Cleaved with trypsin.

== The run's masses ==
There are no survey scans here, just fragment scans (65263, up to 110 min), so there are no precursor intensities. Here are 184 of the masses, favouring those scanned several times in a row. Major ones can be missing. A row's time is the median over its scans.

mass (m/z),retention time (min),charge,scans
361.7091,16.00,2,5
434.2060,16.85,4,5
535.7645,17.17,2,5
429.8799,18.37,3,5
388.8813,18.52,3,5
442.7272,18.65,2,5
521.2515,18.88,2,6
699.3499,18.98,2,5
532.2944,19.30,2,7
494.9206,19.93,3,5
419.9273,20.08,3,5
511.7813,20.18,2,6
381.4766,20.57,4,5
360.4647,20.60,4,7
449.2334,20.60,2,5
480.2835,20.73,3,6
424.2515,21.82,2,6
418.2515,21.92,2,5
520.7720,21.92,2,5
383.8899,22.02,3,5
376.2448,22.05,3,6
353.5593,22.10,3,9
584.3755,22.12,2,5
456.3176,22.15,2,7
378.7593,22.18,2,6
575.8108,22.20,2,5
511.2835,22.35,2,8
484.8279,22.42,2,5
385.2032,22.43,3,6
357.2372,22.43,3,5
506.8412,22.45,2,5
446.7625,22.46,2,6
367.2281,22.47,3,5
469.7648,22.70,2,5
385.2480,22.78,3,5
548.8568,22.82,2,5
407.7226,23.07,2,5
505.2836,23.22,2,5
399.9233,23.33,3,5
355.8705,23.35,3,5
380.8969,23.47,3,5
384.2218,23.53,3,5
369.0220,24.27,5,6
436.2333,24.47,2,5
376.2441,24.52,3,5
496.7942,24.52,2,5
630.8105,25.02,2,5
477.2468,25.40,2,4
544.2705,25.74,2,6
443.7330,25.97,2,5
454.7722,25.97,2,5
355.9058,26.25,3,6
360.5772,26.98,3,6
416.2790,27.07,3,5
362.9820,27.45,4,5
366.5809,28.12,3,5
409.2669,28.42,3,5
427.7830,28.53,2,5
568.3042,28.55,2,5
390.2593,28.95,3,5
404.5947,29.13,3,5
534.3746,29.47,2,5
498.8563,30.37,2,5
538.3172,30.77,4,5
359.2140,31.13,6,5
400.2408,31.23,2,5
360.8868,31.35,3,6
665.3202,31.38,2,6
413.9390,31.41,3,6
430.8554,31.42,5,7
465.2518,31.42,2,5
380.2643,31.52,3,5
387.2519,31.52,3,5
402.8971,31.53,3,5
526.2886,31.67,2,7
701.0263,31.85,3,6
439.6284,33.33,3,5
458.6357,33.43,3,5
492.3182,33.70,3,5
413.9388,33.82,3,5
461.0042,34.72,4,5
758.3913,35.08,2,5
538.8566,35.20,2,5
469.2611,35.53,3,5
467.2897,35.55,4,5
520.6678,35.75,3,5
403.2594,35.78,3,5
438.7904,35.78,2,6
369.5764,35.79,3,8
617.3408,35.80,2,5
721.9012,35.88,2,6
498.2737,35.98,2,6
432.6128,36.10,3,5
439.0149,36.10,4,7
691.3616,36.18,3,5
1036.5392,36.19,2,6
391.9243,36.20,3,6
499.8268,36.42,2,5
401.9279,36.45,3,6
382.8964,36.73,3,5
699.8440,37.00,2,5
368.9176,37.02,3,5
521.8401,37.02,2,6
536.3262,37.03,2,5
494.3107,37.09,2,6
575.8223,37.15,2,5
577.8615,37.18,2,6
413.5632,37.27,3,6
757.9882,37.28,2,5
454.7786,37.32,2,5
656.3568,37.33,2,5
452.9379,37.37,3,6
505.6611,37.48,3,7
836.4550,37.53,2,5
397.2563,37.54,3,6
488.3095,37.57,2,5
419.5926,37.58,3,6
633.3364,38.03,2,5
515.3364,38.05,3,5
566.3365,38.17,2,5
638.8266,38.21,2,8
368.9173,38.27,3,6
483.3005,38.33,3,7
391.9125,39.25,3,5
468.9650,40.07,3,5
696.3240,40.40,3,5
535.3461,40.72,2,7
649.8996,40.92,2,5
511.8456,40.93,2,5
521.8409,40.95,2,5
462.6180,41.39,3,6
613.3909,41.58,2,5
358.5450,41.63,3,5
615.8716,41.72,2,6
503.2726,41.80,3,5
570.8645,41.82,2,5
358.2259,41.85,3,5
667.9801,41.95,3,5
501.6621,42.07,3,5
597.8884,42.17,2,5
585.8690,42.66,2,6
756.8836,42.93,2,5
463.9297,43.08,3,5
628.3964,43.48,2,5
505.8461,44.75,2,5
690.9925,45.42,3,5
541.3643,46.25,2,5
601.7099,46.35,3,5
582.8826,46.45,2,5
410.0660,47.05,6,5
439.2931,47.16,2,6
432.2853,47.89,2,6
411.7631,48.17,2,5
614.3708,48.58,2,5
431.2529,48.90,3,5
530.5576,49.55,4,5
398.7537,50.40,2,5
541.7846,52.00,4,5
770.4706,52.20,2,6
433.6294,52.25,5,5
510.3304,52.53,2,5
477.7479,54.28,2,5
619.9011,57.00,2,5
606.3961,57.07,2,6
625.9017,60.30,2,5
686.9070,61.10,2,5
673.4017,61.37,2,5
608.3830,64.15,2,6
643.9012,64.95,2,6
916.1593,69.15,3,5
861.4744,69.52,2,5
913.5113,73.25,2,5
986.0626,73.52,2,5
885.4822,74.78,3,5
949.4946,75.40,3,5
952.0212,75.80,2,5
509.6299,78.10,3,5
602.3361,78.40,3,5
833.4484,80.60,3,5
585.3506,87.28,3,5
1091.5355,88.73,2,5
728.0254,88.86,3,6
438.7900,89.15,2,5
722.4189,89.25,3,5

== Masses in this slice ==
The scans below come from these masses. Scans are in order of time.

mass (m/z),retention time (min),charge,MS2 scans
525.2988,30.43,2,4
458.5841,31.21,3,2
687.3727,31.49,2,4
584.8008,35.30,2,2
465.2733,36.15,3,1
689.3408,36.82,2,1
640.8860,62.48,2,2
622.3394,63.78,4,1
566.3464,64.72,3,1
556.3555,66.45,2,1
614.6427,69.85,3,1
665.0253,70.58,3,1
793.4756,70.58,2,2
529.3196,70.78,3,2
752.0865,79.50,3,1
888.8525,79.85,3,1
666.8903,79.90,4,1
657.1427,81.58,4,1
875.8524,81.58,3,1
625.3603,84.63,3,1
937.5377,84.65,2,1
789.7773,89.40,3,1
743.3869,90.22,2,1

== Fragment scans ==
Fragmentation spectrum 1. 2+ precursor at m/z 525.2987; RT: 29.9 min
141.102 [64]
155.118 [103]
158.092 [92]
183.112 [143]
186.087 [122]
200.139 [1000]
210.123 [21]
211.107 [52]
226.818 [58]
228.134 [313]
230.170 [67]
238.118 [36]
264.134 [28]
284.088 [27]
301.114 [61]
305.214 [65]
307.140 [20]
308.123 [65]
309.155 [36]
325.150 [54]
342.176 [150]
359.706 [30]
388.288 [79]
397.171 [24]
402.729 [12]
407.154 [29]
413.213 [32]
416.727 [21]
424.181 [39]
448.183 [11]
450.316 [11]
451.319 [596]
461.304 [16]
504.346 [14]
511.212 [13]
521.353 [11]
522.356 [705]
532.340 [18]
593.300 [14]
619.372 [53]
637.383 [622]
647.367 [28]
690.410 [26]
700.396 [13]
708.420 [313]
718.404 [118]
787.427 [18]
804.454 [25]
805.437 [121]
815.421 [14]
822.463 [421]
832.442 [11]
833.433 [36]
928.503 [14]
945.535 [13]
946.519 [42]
Candidate peptides:
- NINADAK(+304.21) [firm]
Assigned peaks: {"internal-NA-CO": 158.092, "internal-NA": 186.087, "a2": 200.139, "b2-H2O": 210.123, "b2-NH3": 211.107, "b2": 228.134, "internal-NAD": 301.114, "tag ion": 305.214, "b3-NH3": 325.150, "b3": 342.176, "y5-H2O²⁺": 402.729, "b4": 413.213, "y1": 451.319, "y2-H2O": 504.346, "b5-NH3": 511.212, "y2": 522.356, "y3-H2O": 619.372, "y3": 637.383, "y4-H2O": 690.410, "y4": 708.420, "y5-H2O": 804.454, "y5-NH3": 805.437, "y5": 822.463}

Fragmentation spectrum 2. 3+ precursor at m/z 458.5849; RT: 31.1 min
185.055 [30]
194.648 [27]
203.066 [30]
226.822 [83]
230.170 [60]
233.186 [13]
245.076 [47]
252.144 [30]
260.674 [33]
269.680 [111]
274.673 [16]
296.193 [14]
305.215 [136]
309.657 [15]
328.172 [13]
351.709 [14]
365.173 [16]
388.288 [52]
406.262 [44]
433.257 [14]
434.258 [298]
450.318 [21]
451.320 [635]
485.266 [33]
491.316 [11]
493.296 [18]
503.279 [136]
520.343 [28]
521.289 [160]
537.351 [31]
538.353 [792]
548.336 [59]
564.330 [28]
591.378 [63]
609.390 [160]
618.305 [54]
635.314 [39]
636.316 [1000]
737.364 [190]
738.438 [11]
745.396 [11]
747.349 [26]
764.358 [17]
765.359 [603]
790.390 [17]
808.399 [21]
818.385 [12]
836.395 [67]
Candidate peptides:
- (+304.21)-ESDEASK(+304.21) [firm]
Assigned peaks: {"internal-SD-H2O": 185.055, "internal-SD": 203.066, "internal-DE": 245.076, "y2-H2O²⁺": 260.674, "y2²⁺": 269.680, "y3-H2O²⁺": 296.193, "tag ion": 305.215, "a1": 406.262, "b1": 434.258, "y1": 451.320, "a2": 493.296, "b2-H2O": 503.279, "y2-H2O": 520.343, "b2": 521.289, "y2": 538.353, "y3-H2O": 591.378, "y3": 609.390, "b3-H2O": 618.305, "b3": 636.316, "a4": 737.364, "y4": 738.438, "b4-H2O": 747.349, "b4": 765.359, "a5": 808.399, "b5-H2O": 818.385, "b5": 836.395}

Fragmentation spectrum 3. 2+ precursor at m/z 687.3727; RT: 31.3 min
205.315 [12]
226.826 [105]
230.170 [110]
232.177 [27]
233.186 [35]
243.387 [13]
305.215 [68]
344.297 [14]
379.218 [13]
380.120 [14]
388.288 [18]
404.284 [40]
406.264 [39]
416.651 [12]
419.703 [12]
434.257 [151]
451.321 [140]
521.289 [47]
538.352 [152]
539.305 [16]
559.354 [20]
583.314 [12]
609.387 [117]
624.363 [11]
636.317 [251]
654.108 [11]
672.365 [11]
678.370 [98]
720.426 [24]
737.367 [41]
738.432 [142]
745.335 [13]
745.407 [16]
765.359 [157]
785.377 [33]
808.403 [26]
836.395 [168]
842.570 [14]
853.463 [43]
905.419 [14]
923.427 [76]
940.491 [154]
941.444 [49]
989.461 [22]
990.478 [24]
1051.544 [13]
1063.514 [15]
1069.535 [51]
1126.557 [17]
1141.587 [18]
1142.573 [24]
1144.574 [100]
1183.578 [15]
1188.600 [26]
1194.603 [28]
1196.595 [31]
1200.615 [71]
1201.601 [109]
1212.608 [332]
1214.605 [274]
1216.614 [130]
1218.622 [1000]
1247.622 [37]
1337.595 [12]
The same neutral mass as scan 2, at another charge and at about the same time. Shared peaks include that scan's b2, b3, b4, b5, y1, y2, y3 and y4.
Candidate peptides:
- (+304.21)-ESDEASK(+304.21) [firm]
Assigned peaks: {"tag ion": 305.215, "a1": 406.264, "b1": 434.257, "y1": 451.321, "b2": 521.289, "y2": 538.352, "y3": 609.387, "b3": 636.317, "prec-H2O²⁺": 678.370, "y4-H2O": 720.426, "a4": 737.367, "y4": 738.432, "b4": 765.359, "a5": 808.403, "b5": 836.395, "y5": 853.463, "b6-H2O": 905.419, "b6": 923.427, "y6": 940.491}

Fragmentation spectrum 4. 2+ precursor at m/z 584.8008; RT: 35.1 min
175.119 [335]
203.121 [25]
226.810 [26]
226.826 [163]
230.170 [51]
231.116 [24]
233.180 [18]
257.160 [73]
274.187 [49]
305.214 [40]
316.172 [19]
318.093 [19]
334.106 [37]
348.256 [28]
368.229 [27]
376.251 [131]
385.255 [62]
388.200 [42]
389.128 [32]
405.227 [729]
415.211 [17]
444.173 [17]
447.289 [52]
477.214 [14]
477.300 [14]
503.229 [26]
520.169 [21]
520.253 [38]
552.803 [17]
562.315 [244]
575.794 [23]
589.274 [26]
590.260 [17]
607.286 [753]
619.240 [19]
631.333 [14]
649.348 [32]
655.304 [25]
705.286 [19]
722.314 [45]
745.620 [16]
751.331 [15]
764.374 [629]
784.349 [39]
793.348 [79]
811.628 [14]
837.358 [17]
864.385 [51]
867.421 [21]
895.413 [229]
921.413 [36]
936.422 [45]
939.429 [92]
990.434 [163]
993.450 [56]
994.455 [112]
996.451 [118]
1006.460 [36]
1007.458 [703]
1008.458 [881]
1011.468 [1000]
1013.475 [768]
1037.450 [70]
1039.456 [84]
Candidate peptides:
- (+304.21)-AADSDMVR [firm]
Assigned peaks: {"y1": 175.119, "internal-MV-CO": 203.121, "internal-MV": 231.116, "y2-NH3": 257.160, "y2": 274.187, "tag ion": 305.214, "internal-DSD": 318.093, "internal-SDM": 334.106, "a1": 348.256, "b1": 376.251, "y3-NH3": 388.200, "internal-ADSD": 389.128, "y3": 405.227, "b2": 447.289, "y4-NH3": 503.229, "y4": 520.253, "b3": 562.315, "prec-H2O²⁺": 575.794, "y5-H2O": 589.274, "y5-NH3": 590.260, "y5": 607.286, "b4-H2O": 631.333, "b4": 649.348, "y6-NH3": 705.286, "y6": 722.314, "b5": 764.374, "y7": 793.348, "a6": 867.421, "b6": 895.413}

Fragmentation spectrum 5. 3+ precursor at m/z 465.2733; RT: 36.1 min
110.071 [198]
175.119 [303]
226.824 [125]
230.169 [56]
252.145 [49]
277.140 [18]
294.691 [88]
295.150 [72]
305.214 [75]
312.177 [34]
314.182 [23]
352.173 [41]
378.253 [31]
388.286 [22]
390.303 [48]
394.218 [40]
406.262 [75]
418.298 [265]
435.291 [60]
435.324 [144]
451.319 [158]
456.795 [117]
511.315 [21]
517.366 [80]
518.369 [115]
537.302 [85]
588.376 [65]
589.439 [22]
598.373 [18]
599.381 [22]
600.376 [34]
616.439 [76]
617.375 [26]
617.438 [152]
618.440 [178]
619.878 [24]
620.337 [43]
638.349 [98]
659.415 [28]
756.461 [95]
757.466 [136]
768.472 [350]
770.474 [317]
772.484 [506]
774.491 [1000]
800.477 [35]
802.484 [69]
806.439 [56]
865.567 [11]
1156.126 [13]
Candidate peptides:
- (+304.21)-TMTPAHK(+304.21) [firm]
Assigned peaks: {"immonium H": 110.071, "y2²⁺": 294.691, "tag ion": 305.214, "b1": 406.262, "y1": 451.319, "b2": 537.302, "y2": 588.376, "b3-H2O": 620.337, "b3": 638.349, "y3": 659.415, "y4": 756.461, "b5": 806.439}

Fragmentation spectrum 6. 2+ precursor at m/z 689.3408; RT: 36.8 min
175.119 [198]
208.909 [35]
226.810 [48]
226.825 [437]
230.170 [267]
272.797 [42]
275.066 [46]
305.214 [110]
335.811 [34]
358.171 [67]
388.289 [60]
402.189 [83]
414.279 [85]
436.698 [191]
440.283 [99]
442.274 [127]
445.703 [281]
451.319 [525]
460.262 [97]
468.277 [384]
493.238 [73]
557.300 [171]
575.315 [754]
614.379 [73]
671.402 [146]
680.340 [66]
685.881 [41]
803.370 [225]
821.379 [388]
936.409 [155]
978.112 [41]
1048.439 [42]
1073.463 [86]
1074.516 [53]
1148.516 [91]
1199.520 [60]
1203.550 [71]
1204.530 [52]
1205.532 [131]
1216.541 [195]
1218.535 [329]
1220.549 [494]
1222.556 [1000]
Candidate peptides:
- (+304.21)-HDMDSLAER [firm]
Assigned peaks: {"y1": 175.119, "tag ion": 305.214, "y3-NH3": 358.171, "b4²⁺": 402.189, "a1": 414.279, "b5-H2O²⁺": 436.698, "b1": 442.274, "b5²⁺": 445.703, "b6-H2O²⁺": 493.238, "b2": 557.300, "y5": 575.315, "prec-H2O²⁺": 680.340, "b4": 803.370, "y7": 821.379, "y8": 936.409, "b7": 1074.516, "b8": 1203.550}

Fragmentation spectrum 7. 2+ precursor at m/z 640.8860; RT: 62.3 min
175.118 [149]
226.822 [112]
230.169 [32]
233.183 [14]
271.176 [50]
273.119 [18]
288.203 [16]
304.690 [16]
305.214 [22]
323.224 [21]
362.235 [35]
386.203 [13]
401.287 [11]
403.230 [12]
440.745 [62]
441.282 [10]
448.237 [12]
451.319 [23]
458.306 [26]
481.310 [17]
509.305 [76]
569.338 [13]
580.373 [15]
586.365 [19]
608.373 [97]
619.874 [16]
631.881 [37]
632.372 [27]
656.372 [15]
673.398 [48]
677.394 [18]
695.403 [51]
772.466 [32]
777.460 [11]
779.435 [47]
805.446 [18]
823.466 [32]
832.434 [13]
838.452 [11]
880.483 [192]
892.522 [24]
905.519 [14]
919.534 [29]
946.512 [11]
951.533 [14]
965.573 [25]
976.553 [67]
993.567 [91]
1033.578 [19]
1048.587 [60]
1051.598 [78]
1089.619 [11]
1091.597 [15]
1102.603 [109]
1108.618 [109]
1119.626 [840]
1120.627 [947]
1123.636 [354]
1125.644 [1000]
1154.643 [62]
Candidate peptides:
- (+304.21)-GFVSQGIIR [firm]
Assigned peaks: {"y1": 175.118, "y2-NH3": 271.176, "internal-SQG": 273.119, "y2": 288.203, "tag ion": 305.214, "b1": 362.235, "internal-SQGI": 386.203, "y3": 401.287, "y4-NH3": 441.282, "y4": 458.306, "a2": 481.310, "b2": 509.305, "y5-NH3": 569.338, "a3": 580.373, "y5": 586.365, "b3": 608.373, "prec-H2O²⁺": 631.881, "prec-NH3²⁺": 632.372, "y6-NH3": 656.372, "y6": 673.398, "b4-H2O": 677.394, "b4": 695.403, "y7": 772.466, "b5-H2O": 805.446, "b5": 823.466, "b6": 880.483, "y8": 919.534, "a7": 965.573, "b7": 993.567, "b8-NH3": 1089.619}

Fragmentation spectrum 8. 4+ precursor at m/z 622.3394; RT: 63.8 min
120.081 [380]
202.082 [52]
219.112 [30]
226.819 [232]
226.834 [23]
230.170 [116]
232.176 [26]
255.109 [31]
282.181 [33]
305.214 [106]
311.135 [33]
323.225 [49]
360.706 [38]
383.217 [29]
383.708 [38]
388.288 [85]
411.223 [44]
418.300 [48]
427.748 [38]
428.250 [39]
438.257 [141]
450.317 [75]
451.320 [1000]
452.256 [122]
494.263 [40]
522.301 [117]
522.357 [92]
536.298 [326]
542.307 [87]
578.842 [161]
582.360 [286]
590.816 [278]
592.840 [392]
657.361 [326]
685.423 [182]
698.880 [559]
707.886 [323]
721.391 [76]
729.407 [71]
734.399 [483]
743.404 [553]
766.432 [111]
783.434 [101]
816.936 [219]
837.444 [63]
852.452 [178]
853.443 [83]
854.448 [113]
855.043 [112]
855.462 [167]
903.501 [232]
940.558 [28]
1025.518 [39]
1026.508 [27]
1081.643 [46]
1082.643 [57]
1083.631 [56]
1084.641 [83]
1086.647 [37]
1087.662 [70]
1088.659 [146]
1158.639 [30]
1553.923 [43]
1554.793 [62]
Candidate peptides:
- AFK(+304.21)DHPAIETAFANSMK(+304.21) [firm]
Assigned peaks: {"immonium F": 120.081, "internal-NS": 202.082, "b2": 219.112, "internal-PAI": 282.181, "tag ion": 305.214, "y4-H2O²⁺": 383.217, "y4-NH3²⁺": 383.708, "internal-PAIE": 411.223, "y1": 451.320, "b5²⁺": 452.256, "b7²⁺": 536.298, "y2": 582.360, "b8²⁺": 592.840, "b9²⁺": 657.361, "b10-H2O²⁺": 698.880, "b10²⁺": 707.886, "b11-H2O²⁺": 734.399, "b11²⁺": 743.404, "y4": 783.434, "b12²⁺": 816.936, "y5-NH3": 837.444, "b13²⁺": 852.452, "b5": 903.501}

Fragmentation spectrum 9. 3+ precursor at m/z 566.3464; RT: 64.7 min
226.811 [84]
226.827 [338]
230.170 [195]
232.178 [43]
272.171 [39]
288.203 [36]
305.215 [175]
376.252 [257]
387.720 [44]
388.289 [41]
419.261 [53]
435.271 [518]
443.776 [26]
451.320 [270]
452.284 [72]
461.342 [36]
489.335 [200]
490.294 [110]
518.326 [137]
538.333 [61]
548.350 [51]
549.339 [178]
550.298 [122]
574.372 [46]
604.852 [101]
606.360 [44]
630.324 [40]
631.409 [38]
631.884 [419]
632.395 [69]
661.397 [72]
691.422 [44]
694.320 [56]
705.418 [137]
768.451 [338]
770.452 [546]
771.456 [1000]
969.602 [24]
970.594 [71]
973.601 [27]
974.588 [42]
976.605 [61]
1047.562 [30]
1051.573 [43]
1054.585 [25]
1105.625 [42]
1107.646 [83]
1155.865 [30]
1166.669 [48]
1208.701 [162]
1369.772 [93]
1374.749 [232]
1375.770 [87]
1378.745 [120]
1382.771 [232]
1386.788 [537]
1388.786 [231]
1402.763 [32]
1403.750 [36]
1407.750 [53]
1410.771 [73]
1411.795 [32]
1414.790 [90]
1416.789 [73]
Candidate peptides:
- (+304.21)-ALPK(+304.21)EDFLR [firm]
Assigned peaks: {"y2": 288.203, "tag ion": 305.215, "b1": 376.252, "y3": 435.271, "a2": 461.342, "b2": 489.335, "y4": 550.298, "b5²⁺": 574.372, "y7²⁺": 604.852, "b6²⁺": 631.884, "y8²⁺": 661.397, "b7²⁺": 705.418, "y7": 1208.701}

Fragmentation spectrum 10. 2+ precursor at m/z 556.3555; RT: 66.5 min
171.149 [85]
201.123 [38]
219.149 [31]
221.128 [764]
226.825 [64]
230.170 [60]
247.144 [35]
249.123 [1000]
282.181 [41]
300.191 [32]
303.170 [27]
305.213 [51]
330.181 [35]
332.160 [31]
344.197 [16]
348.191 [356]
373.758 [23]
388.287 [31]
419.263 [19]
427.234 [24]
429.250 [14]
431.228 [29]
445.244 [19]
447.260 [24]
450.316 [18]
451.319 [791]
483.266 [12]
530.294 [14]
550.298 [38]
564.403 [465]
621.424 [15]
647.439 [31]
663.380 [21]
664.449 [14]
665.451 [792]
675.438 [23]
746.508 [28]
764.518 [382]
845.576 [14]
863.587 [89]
Candidate peptides:
- TFVVTLK(+304.21) [firm]
Assigned peaks: {"internal-VT": 201.123, "internal-FV-CO": 219.149, "a2": 221.128, "internal-FV": 247.144, "b2": 249.123, "internal-VVT-H2O": 282.181, "internal-VVT": 300.191, "tag ion": 305.213, "b3-H2O": 330.181, "b3": 348.191, "y4-H2O²⁺": 373.758, "a4": 419.263, "b4-H2O": 429.250, "b4": 447.260, "y1": 451.319, "b5-H2O": 530.294, "y2": 564.403, "y3-H2O": 647.439, "y3": 665.451, "y4-H2O": 746.508, "y4": 764.518, "y5-H2O": 845.576, "y5": 863.587}

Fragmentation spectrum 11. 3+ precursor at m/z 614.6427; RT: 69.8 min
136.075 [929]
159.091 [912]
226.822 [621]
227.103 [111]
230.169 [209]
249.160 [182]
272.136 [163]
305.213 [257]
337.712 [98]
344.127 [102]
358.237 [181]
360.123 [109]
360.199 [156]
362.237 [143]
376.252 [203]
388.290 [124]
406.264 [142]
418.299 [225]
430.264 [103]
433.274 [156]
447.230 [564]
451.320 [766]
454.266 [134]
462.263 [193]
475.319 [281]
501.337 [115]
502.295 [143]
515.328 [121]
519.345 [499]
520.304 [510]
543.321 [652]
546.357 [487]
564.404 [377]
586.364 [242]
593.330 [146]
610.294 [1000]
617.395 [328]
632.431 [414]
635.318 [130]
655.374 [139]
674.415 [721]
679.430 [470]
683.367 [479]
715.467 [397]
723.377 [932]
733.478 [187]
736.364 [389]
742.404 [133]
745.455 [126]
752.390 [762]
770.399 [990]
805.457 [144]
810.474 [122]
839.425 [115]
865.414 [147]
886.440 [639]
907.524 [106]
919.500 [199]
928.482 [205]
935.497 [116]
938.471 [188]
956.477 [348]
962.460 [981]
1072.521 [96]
Candidate peptides:
- (+304.21)-GASYSWYLYSANR [firm]
Assigned peaks: {"immonium Y": 136.075, "immonium W": 159.091, "y2-NH3": 272.136, "tag ion": 305.213, "y3": 360.199, "b1": 362.237, "b2": 433.274, "y4": 447.230, "b3-H2O": 502.295, "b3": 520.304, "y5": 610.294, "a4": 655.374, "b4": 683.367, "y6": 723.377, "a5": 742.404, "b5-H2O": 752.390, "b5": 770.399, "y7": 886.440, "a6": 928.482, "b6-H2O": 938.471, "b6": 956.477, "y8": 1072.521}
Probably mixed in: (+304.21)-AVAAGMNPM(+15.99)DLK(+304.21) (3+), giving y1 451.320, b2 475.319, b3 546.357, y2 564.404, b4 617.395, b5 674.415, y3 679.430, b6 805.457, b7 919.500

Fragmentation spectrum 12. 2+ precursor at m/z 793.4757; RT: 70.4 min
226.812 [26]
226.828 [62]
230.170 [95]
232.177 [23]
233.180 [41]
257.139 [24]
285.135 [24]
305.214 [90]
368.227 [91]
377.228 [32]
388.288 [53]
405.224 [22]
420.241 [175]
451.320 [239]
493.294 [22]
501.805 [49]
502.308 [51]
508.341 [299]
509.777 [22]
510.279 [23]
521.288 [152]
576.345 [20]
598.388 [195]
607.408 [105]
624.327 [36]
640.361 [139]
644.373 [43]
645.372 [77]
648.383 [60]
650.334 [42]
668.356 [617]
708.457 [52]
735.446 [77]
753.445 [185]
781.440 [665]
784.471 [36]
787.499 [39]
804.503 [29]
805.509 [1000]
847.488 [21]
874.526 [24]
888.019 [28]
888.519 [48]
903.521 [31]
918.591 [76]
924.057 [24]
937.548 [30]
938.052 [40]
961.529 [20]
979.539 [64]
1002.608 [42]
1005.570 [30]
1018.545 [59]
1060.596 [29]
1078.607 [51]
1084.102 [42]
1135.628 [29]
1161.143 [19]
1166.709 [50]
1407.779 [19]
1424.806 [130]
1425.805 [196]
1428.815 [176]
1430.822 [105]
Candidate peptides:
- (+304.21)-DTFIPTVGK(+304.21) [firm]
Assigned peaks: {"tag ion": 305.214, "b1": 420.241, "y1": 451.320, "a2": 493.294, "y2": 508.341, "b2": 521.288, "y3": 607.408, "a3": 640.361, "b3": 668.356, "y4": 708.457, "a4": 753.445, "b4": 781.440, "prec-H2O²⁺": 784.471, "y5-H2O": 787.499, "y5": 805.509, "y6": 918.591, "b6-H2O": 961.529, "b6": 979.539, "b7-H2O": 1060.596, "b7": 1078.607, "b8": 1135.628, "y8": 1166.709}
Probably mixed in: (+304.21)-VLRDDDNK(+304.21)PLVYEPGLHFK(+304.21) (4+), giving y2 598.388, y3 735.446, b5 903.521, y6 1002.608, b6 1018.545

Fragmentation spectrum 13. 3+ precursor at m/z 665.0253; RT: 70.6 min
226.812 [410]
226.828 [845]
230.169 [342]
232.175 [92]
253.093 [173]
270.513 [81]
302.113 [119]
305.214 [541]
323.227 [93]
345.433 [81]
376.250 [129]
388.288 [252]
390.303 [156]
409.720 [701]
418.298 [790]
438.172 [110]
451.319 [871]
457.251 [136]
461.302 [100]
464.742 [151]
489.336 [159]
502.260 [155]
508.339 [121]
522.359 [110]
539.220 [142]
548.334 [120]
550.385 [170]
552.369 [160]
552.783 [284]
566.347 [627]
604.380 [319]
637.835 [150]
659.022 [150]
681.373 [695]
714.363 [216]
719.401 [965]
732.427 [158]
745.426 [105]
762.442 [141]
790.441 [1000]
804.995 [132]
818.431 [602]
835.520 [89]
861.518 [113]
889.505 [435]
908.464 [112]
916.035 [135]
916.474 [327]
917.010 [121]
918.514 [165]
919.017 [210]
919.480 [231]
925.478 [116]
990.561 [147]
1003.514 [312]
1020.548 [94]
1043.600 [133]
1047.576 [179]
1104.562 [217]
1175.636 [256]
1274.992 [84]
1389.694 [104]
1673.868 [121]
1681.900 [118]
Candidate peptides:
- (+304.21)-LWDAVTGQHDK(+304.21)D [firm]
Assigned peaks: {"internal-HD": 253.093, "internal-WD": 302.113, "tag ion": 305.214, "a1": 390.303, "y4²⁺": 409.720, "b1": 418.298, "internal-GQHD": 438.172, "y5-H2O²⁺": 464.742, "y6²⁺": 502.260, "y2-H2O": 548.334, "y7²⁺": 552.783, "y2": 566.347, "b2": 604.380, "y9²⁺": 637.835, "prec-H2O³⁺": 659.022, "y3": 681.373, "b10²⁺": 714.363, "b3": 719.401, "a4": 762.442, "b4": 790.441, "y4": 818.431, "a5": 861.518, "b5": 889.505, "b6": 990.561, "y6": 1003.514, "b7": 1047.576, "y7": 1104.562, "b8": 1175.636, "y10": 1389.694}

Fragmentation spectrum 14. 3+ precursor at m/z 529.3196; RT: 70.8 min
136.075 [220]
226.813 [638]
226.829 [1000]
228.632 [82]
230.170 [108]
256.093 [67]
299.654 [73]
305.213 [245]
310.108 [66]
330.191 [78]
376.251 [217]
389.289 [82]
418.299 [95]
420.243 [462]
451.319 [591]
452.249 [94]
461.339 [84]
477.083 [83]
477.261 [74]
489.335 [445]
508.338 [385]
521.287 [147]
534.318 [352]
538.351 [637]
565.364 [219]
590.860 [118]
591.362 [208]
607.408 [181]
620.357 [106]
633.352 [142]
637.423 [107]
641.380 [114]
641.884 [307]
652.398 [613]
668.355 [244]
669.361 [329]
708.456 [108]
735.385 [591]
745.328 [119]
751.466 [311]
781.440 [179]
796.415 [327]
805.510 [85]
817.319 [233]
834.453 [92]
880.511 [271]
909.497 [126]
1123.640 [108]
Same neutral mass as scan 12, at another charge and at about the same time. Recurring here: scan 12's b2, b3, b4, y1, y2, y3, y4 and y5.
Candidate peptides:
- (+304.21)-DTFIPTVGK(+304.21) [firm]
Assigned peaks: {"tag ion": 305.213, "b1": 420.243, "y1": 451.319, "y2": 508.338, "b2": 521.287, "y3": 607.408, "b3": 668.355, "y4": 708.456, "b4": 781.440, "y5": 805.510}

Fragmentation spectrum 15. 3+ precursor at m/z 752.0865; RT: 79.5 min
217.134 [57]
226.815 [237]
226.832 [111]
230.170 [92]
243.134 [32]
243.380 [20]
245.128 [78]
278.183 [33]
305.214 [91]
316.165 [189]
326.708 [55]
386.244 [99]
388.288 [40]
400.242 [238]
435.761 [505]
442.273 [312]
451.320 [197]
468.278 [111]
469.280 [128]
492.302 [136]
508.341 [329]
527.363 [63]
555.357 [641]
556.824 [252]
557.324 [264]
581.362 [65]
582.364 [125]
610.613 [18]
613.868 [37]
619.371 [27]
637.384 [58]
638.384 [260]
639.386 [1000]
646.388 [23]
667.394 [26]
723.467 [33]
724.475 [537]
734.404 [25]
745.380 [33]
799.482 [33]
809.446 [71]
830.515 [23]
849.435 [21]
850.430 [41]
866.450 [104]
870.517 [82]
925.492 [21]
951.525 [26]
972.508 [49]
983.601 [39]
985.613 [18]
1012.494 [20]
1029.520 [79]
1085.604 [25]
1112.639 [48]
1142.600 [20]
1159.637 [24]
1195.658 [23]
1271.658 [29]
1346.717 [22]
Candidate peptides:
- (+304.21)-HIPFAIELYDNEGK(+304.21) [firm]
Assigned peaks: {"internal-PF-CO": 217.134, "internal-IE": 243.134, "internal-PF": 245.128, "b2²⁺": 278.183, "tag ion": 305.214, "internal-PFA": 316.165, "b3²⁺": 326.708, "b4²⁺": 400.242, "b5²⁺": 435.761, "b1": 442.273, "y1": 451.320, "b6²⁺": 492.302, "y2": 508.341, "a2": 527.363, "b2": 555.357, "b7²⁺": 556.824, "b7²⁺ isotope": 557.324, "y3-H2O": 619.371, "y3": 637.384, "y4-NH3": 734.404, "b4": 799.482, "y5-NH3": 849.435, "y5": 866.450, "b5": 870.517, "b6": 983.601, "y6-NH3": 1012.494, "y6": 1029.520, "b7": 1112.639, "y7": 1142.600}

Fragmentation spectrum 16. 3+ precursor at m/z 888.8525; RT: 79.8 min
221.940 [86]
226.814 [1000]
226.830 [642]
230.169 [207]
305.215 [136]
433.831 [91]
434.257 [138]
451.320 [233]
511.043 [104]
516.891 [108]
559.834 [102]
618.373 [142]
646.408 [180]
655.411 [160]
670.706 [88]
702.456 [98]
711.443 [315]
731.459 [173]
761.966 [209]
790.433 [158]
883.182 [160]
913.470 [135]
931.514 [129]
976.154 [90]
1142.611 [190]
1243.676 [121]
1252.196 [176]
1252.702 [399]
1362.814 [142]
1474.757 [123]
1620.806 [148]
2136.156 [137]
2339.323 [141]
Candidate peptides:
- (+304.21)-ELVLK(+304.21)TETPNEFGFK(+304.21) [firm]
Assigned peaks: {"tag ion": 305.215, "b1": 434.257, "y1": 451.320, "b3": 646.408, "y3": 655.411, "b7²⁺": 711.443, "b8²⁺": 761.966, "prec-NH3³⁺": 883.182, "y5": 931.514, "y7": 1142.611, "y8": 1243.676}

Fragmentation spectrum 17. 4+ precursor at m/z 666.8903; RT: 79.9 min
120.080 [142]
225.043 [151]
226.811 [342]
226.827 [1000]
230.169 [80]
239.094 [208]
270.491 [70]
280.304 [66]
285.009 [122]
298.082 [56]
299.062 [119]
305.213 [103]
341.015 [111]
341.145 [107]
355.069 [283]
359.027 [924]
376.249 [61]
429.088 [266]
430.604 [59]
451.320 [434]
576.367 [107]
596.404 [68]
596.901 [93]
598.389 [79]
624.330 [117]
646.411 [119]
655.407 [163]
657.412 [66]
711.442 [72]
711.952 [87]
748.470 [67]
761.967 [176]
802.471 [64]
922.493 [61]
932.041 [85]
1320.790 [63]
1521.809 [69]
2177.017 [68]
The same neutral mass as scan 16, at another charge and at about the same time. Shared peaks include that scan's b3, b7²⁺, b8²⁺, y1 and y3.
Candidate peptides:
- (+304.21)-ELVLK(+304.21)TETPNEFGFK(+304.21) [firm]
Assigned peaks: {"immonium F": 120.080, "tag ion": 305.213, "internal-PNE": 341.145, "y1": 451.320, "b5²⁺": 596.404, "b5²⁺ isotope": 596.901, "y2": 598.389, "b3": 646.411, "y3": 655.407, "b7²⁺": 711.442, "b8²⁺": 761.967, "y4": 802.471, "b11²⁺": 932.041}

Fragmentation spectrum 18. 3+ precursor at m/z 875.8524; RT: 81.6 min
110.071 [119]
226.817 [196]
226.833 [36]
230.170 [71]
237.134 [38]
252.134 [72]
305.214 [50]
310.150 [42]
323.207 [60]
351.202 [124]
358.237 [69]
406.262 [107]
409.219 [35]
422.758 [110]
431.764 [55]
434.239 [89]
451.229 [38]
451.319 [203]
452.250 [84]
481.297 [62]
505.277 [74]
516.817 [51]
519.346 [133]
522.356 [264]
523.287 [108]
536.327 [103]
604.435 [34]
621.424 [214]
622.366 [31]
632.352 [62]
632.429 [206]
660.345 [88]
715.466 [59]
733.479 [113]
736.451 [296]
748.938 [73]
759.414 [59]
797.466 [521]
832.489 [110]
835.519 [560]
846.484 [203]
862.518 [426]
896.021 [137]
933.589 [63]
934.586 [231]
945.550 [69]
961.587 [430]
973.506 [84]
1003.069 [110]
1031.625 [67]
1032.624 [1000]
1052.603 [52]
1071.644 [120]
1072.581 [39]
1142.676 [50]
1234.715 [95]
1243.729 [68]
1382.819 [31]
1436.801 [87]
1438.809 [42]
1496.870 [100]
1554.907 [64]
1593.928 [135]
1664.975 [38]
Candidate peptides:
- (+304.21)-TLLTQ(+0.98)VAPPGVTAHVVDVAK(+304.21) [firm]
Assigned peaks: {"immonium H": 110.071, "internal-HV": 237.134, "internal-PPG": 252.134, "tag ion": 305.214, "internal-TAH": 310.150, "internal-PPGV": 351.202, "b1": 406.262, "internal-VTAH": 409.219, "internal-HVVD": 451.229, "y1": 451.319, "internal-PPGVT": 452.250, "b2": 519.346, "y2": 522.356, "internal-PPGVTA": 523.287, "y7²⁺": 536.327, "a3": 604.435, "y3": 621.424, "y9²⁺": 622.366, "b3": 632.429, "b4-H2O": 715.466, "b4": 733.479, "y4": 736.451, "y12²⁺": 748.938, "y13²⁺": 797.466, "y5": 835.519, "b14²⁺": 846.484, "b5": 862.518, "b15²⁺": 896.021, "a6": 933.589, "y6": 934.586, "b16²⁺": 945.550, "b6": 961.587, "b17²⁺": 1003.069, "b7": 1032.624, "b18²⁺": 1052.603, "y7": 1071.644, "y8": 1142.676, "y9": 1243.729, "b11": 1382.819, "y12": 1496.870, "b13": 1554.907, "y13": 1593.928, "y14": 1664.975}

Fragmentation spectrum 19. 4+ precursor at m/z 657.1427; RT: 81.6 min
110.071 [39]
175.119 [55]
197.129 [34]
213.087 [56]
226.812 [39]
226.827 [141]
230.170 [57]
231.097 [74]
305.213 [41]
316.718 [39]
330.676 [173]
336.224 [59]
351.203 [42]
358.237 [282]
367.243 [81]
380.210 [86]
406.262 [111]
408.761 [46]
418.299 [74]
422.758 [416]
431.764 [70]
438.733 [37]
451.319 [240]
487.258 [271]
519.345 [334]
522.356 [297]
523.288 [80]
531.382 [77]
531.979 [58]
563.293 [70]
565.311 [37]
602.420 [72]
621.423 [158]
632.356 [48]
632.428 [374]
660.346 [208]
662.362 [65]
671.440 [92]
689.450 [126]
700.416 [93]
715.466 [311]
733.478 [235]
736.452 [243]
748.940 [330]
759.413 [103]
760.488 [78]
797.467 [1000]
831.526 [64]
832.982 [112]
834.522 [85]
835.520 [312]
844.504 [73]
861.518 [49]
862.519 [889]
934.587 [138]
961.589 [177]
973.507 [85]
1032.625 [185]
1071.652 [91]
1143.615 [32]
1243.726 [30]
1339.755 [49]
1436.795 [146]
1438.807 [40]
The same neutral mass as scan 18, at another charge and at about the same time. Shared peaks include that scan's y3, y4, y5, y6, y7, y9, y12²⁺ and y13²⁺.
Candidate peptides:
- (+304.21)-TLLTQ(+0.98)VAPPGVTAHVVDVAK(+304.21) [firm]
Assigned peaks: {"immonium H": 110.071, "internal-TQ(+0.98)-H2O": 213.087, "internal-TQ(+0.98)": 231.097, "tag ion": 305.213, "internal-PPGV": 351.203, "b1": 406.262, "y1": 451.319, "b2": 519.345, "y2": 522.356, "internal-PPGVTA": 523.288, "y13³⁺": 531.979, "internal-PGVTAH": 563.293, "y3": 621.423, "b3": 632.428, "y11²⁺": 700.416, "b4-H2O": 715.466, "b4": 733.478, "y4": 736.452, "y12²⁺": 748.940, "y13²⁺": 797.467, "y14²⁺": 832.982, "a5": 834.522, "y5": 835.520, "b5-H2O": 844.504, "b5": 862.519, "y6": 934.587, "b6": 961.589, "b7": 1032.625, "y7": 1071.652, "y9": 1243.726}

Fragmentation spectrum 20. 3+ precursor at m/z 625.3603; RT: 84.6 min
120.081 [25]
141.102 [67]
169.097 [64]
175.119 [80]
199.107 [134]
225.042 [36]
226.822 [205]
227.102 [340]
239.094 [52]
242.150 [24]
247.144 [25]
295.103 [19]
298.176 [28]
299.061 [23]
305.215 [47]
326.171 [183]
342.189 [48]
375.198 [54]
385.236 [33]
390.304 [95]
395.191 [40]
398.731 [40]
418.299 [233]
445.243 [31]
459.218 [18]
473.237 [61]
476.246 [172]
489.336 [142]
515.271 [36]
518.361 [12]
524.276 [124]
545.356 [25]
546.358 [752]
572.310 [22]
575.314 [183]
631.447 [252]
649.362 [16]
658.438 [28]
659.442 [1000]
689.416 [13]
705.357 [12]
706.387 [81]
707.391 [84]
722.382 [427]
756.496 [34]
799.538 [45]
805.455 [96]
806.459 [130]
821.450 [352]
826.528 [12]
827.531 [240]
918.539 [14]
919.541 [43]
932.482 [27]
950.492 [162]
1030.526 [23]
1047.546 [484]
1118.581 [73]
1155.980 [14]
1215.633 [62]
Candidate peptides:
- (+304.21)-IAGLPAPEVFVTAER [firm]
Assigned peaks: {"immonium F": 120.081, "internal-PA-CO": 141.102, "internal-PA": 169.097, "y1": 175.119, "internal-PE-CO": 199.107, "internal-PE": 227.102, "internal-AGL": 242.150, "internal-VF": 247.144, "tag ion": 305.215, "internal-PEV": 326.171, "y3": 375.198, "a1": 390.304, "internal-PAPE": 395.191, "b1": 418.299, "y4-NH3": 459.218, "internal-PEVF": 473.237, "y4": 476.246, "b2": 489.336, "y9-H2O²⁺": 515.271, "a3": 518.361, "y9²⁺": 524.276, "b3": 546.358, "internal-PEVFV": 572.310, "y5": 575.314, "a4": 631.447, "b4": 659.442, "y6-NH3": 705.357, "y6": 722.382, "b5": 756.496, "a6": 799.538, "y7": 821.450, "b6": 827.531, "y8-H2O": 932.482, "y8": 950.492, "y9-NH3": 1030.526, "y9": 1047.546, "y10": 1118.581, "y11": 1215.633}

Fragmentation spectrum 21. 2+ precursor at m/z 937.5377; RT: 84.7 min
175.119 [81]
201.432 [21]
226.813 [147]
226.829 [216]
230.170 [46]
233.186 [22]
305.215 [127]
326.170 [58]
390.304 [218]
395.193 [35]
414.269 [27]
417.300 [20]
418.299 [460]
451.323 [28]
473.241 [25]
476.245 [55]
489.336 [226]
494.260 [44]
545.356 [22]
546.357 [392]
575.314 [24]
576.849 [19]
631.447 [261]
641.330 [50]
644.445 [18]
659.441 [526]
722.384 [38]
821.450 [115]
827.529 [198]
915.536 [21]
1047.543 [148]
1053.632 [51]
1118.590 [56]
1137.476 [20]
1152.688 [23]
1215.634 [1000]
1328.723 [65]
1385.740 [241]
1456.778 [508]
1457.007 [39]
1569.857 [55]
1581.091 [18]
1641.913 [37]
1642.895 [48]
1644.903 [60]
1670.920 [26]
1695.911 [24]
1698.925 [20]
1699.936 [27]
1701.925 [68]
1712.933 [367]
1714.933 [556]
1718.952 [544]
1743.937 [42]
The same neutral mass as scan 20, at another charge and at about the same time. The peaks in common include that scan's y1, y4, y5, y6, y7, y9, y10 and y11.
Candidate peptides:
- (+304.21)-IAGLPAPEVFVTAER [firm]
Assigned peaks: {"y1": 175.119, "tag ion": 305.215, "internal-PEV": 326.170, "a1": 390.304, "internal-PAPE": 395.193, "b1": 418.299, "internal-PEVF": 473.241, "y4": 476.245, "b2": 489.336, "internal-PAPEV": 494.260, "b3": 546.357, "y5": 575.314, "a4": 631.447, "internal-PAPEVF": 641.330, "b4": 659.441, "y6": 722.384, "y7": 821.450, "b6": 827.529, "y9": 1047.543, "b8": 1053.632, "y10": 1118.590, "b9": 1152.688, "y11": 1215.634, "y12": 1328.723, "y13": 1385.740, "y14": 1456.778}

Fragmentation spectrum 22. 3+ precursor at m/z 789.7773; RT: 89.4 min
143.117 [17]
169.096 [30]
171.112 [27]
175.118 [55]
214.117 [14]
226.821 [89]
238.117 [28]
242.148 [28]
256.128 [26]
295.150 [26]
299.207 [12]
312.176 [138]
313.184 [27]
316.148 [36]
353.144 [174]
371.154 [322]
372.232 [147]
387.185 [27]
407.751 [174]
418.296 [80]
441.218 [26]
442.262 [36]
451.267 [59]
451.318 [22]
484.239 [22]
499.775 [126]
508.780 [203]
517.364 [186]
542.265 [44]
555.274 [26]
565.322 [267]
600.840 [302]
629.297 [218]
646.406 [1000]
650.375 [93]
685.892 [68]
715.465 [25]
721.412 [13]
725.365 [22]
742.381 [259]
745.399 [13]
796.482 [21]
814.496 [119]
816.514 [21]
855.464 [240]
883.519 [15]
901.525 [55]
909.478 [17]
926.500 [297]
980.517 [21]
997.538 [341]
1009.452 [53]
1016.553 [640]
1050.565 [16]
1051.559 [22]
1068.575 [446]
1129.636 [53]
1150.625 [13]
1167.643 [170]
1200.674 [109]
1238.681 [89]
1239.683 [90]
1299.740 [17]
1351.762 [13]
Candidate peptides:
- (+304.21)-LVEPASDLAVAAAILSTEHR [firm]
Assigned peaks: {"internal-AV-CO": 143.117, "internal-PA": 169.096, "internal-AV": 171.112, "y1": 175.118, "internal-AAA": 214.117, "internal-PAS-H2O": 238.117, "internal-AVA": 242.148, "internal-PAS": 256.128, "y2-NH3": 295.150, "y2": 312.176, "internal-AVAA": 313.184, "internal-SDL": 316.148, "internal-PASD": 371.154, "internal-ASDL": 387.185, "b1": 418.296, "y3": 441.218, "internal-PASDL": 484.239, "b2": 517.364, "y4": 542.265, "internal-PASDLA": 555.274, "y5": 629.297, "b3": 646.406, "y6": 742.381, "b5-H2O": 796.482, "b5": 814.496, "y7": 855.464, "b6-H2O": 883.519, "b6": 901.525, "y8-NH3": 909.478, "y8": 926.500, "y9-NH3": 980.517, "y9": 997.538, "b7": 1016.553, "y10-H2O": 1050.565, "y10": 1068.575, "b8": 1129.636, "y11-NH3": 1150.625, "y11": 1167.643, "b9": 1200.674, "y12": 1238.681, "y12 isotope": 1239.683, "b10": 1299.740, "y13": 1351.762}

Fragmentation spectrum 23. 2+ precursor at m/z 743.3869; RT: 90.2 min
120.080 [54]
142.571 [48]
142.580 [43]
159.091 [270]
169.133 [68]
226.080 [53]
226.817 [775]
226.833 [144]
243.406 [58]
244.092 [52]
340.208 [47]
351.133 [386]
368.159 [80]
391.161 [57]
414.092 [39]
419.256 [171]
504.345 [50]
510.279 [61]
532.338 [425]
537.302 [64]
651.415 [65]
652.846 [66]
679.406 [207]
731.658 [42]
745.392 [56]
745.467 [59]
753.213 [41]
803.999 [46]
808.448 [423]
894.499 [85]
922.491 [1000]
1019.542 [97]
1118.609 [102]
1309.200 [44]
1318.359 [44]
Candidate peptides:
- (+304.21)-NIFENPVWY [firm]
Assigned peaks: {"immonium F": 120.080, "immonium W": 159.091, "internal-EN-H2O": 226.080, "internal-EN": 244.092, "y2": 368.159, "internal-FEN": 391.161, "b1": 419.256, "a2": 504.345, "b2": 532.338, "a3": 651.415, "b3": 679.406, "b4": 808.448, "a5": 894.499, "b5": 922.491, "b6": 1019.542, "b7": 1118.609}

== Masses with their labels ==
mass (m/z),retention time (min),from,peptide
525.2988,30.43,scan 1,NINADAK(+304.21)
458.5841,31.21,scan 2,(+304.21)-ESDEASK(+304.21)
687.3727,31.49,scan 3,(+304.21)-ESDEASK(+304.21)
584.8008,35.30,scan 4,(+304.21)-AADSDMVR
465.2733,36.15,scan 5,(+304.21)-TMTPAHK(+304.21)
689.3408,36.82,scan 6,(+304.21)-HDMDSLAER
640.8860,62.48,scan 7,(+304.21)-GFVSQGIIR
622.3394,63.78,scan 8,AFK(+304.21)DHPAIETAFANSMK(+304.21)
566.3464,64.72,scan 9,(+304.21)-ALPK(+304.21)EDFLR
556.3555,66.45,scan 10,TFVVTLK(+304.21)
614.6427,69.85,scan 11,(+304.21)-GASYSWYLYSANR
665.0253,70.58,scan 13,(+304.21)-LWDAVTGQHDK(+304.21)D
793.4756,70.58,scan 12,(+304.21)-DTFIPTVGK(+304.21)
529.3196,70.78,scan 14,(+304.21)-DTFIPTVGK(+304.21)
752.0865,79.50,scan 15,(+304.21)-HIPFAIELYDNEGK(+304.21)
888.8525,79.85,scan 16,(+304.21)-ELVLK(+304.21)TETPNEFGFK(+304.21)
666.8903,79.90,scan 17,(+304.21)-ELVLK(+304.21)TETPNEFGFK(+304.21)
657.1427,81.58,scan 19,(+304.21)-TLLTQ(+0.98)VAPPGVTAHVVDVAK(+304.21)
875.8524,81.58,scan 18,(+304.21)-TLLTQ(+0.98)VAPPGVTAHVVDVAK(+304.21)
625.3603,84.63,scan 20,(+304.21)-IAGLPAPEVFVTAER
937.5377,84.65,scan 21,(+304.21)-IAGLPAPEVFVTAER
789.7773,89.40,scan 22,(+304.21)-LVEPASDLAVAAAILSTEHR
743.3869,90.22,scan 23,(+304.21)-NIFENPVWY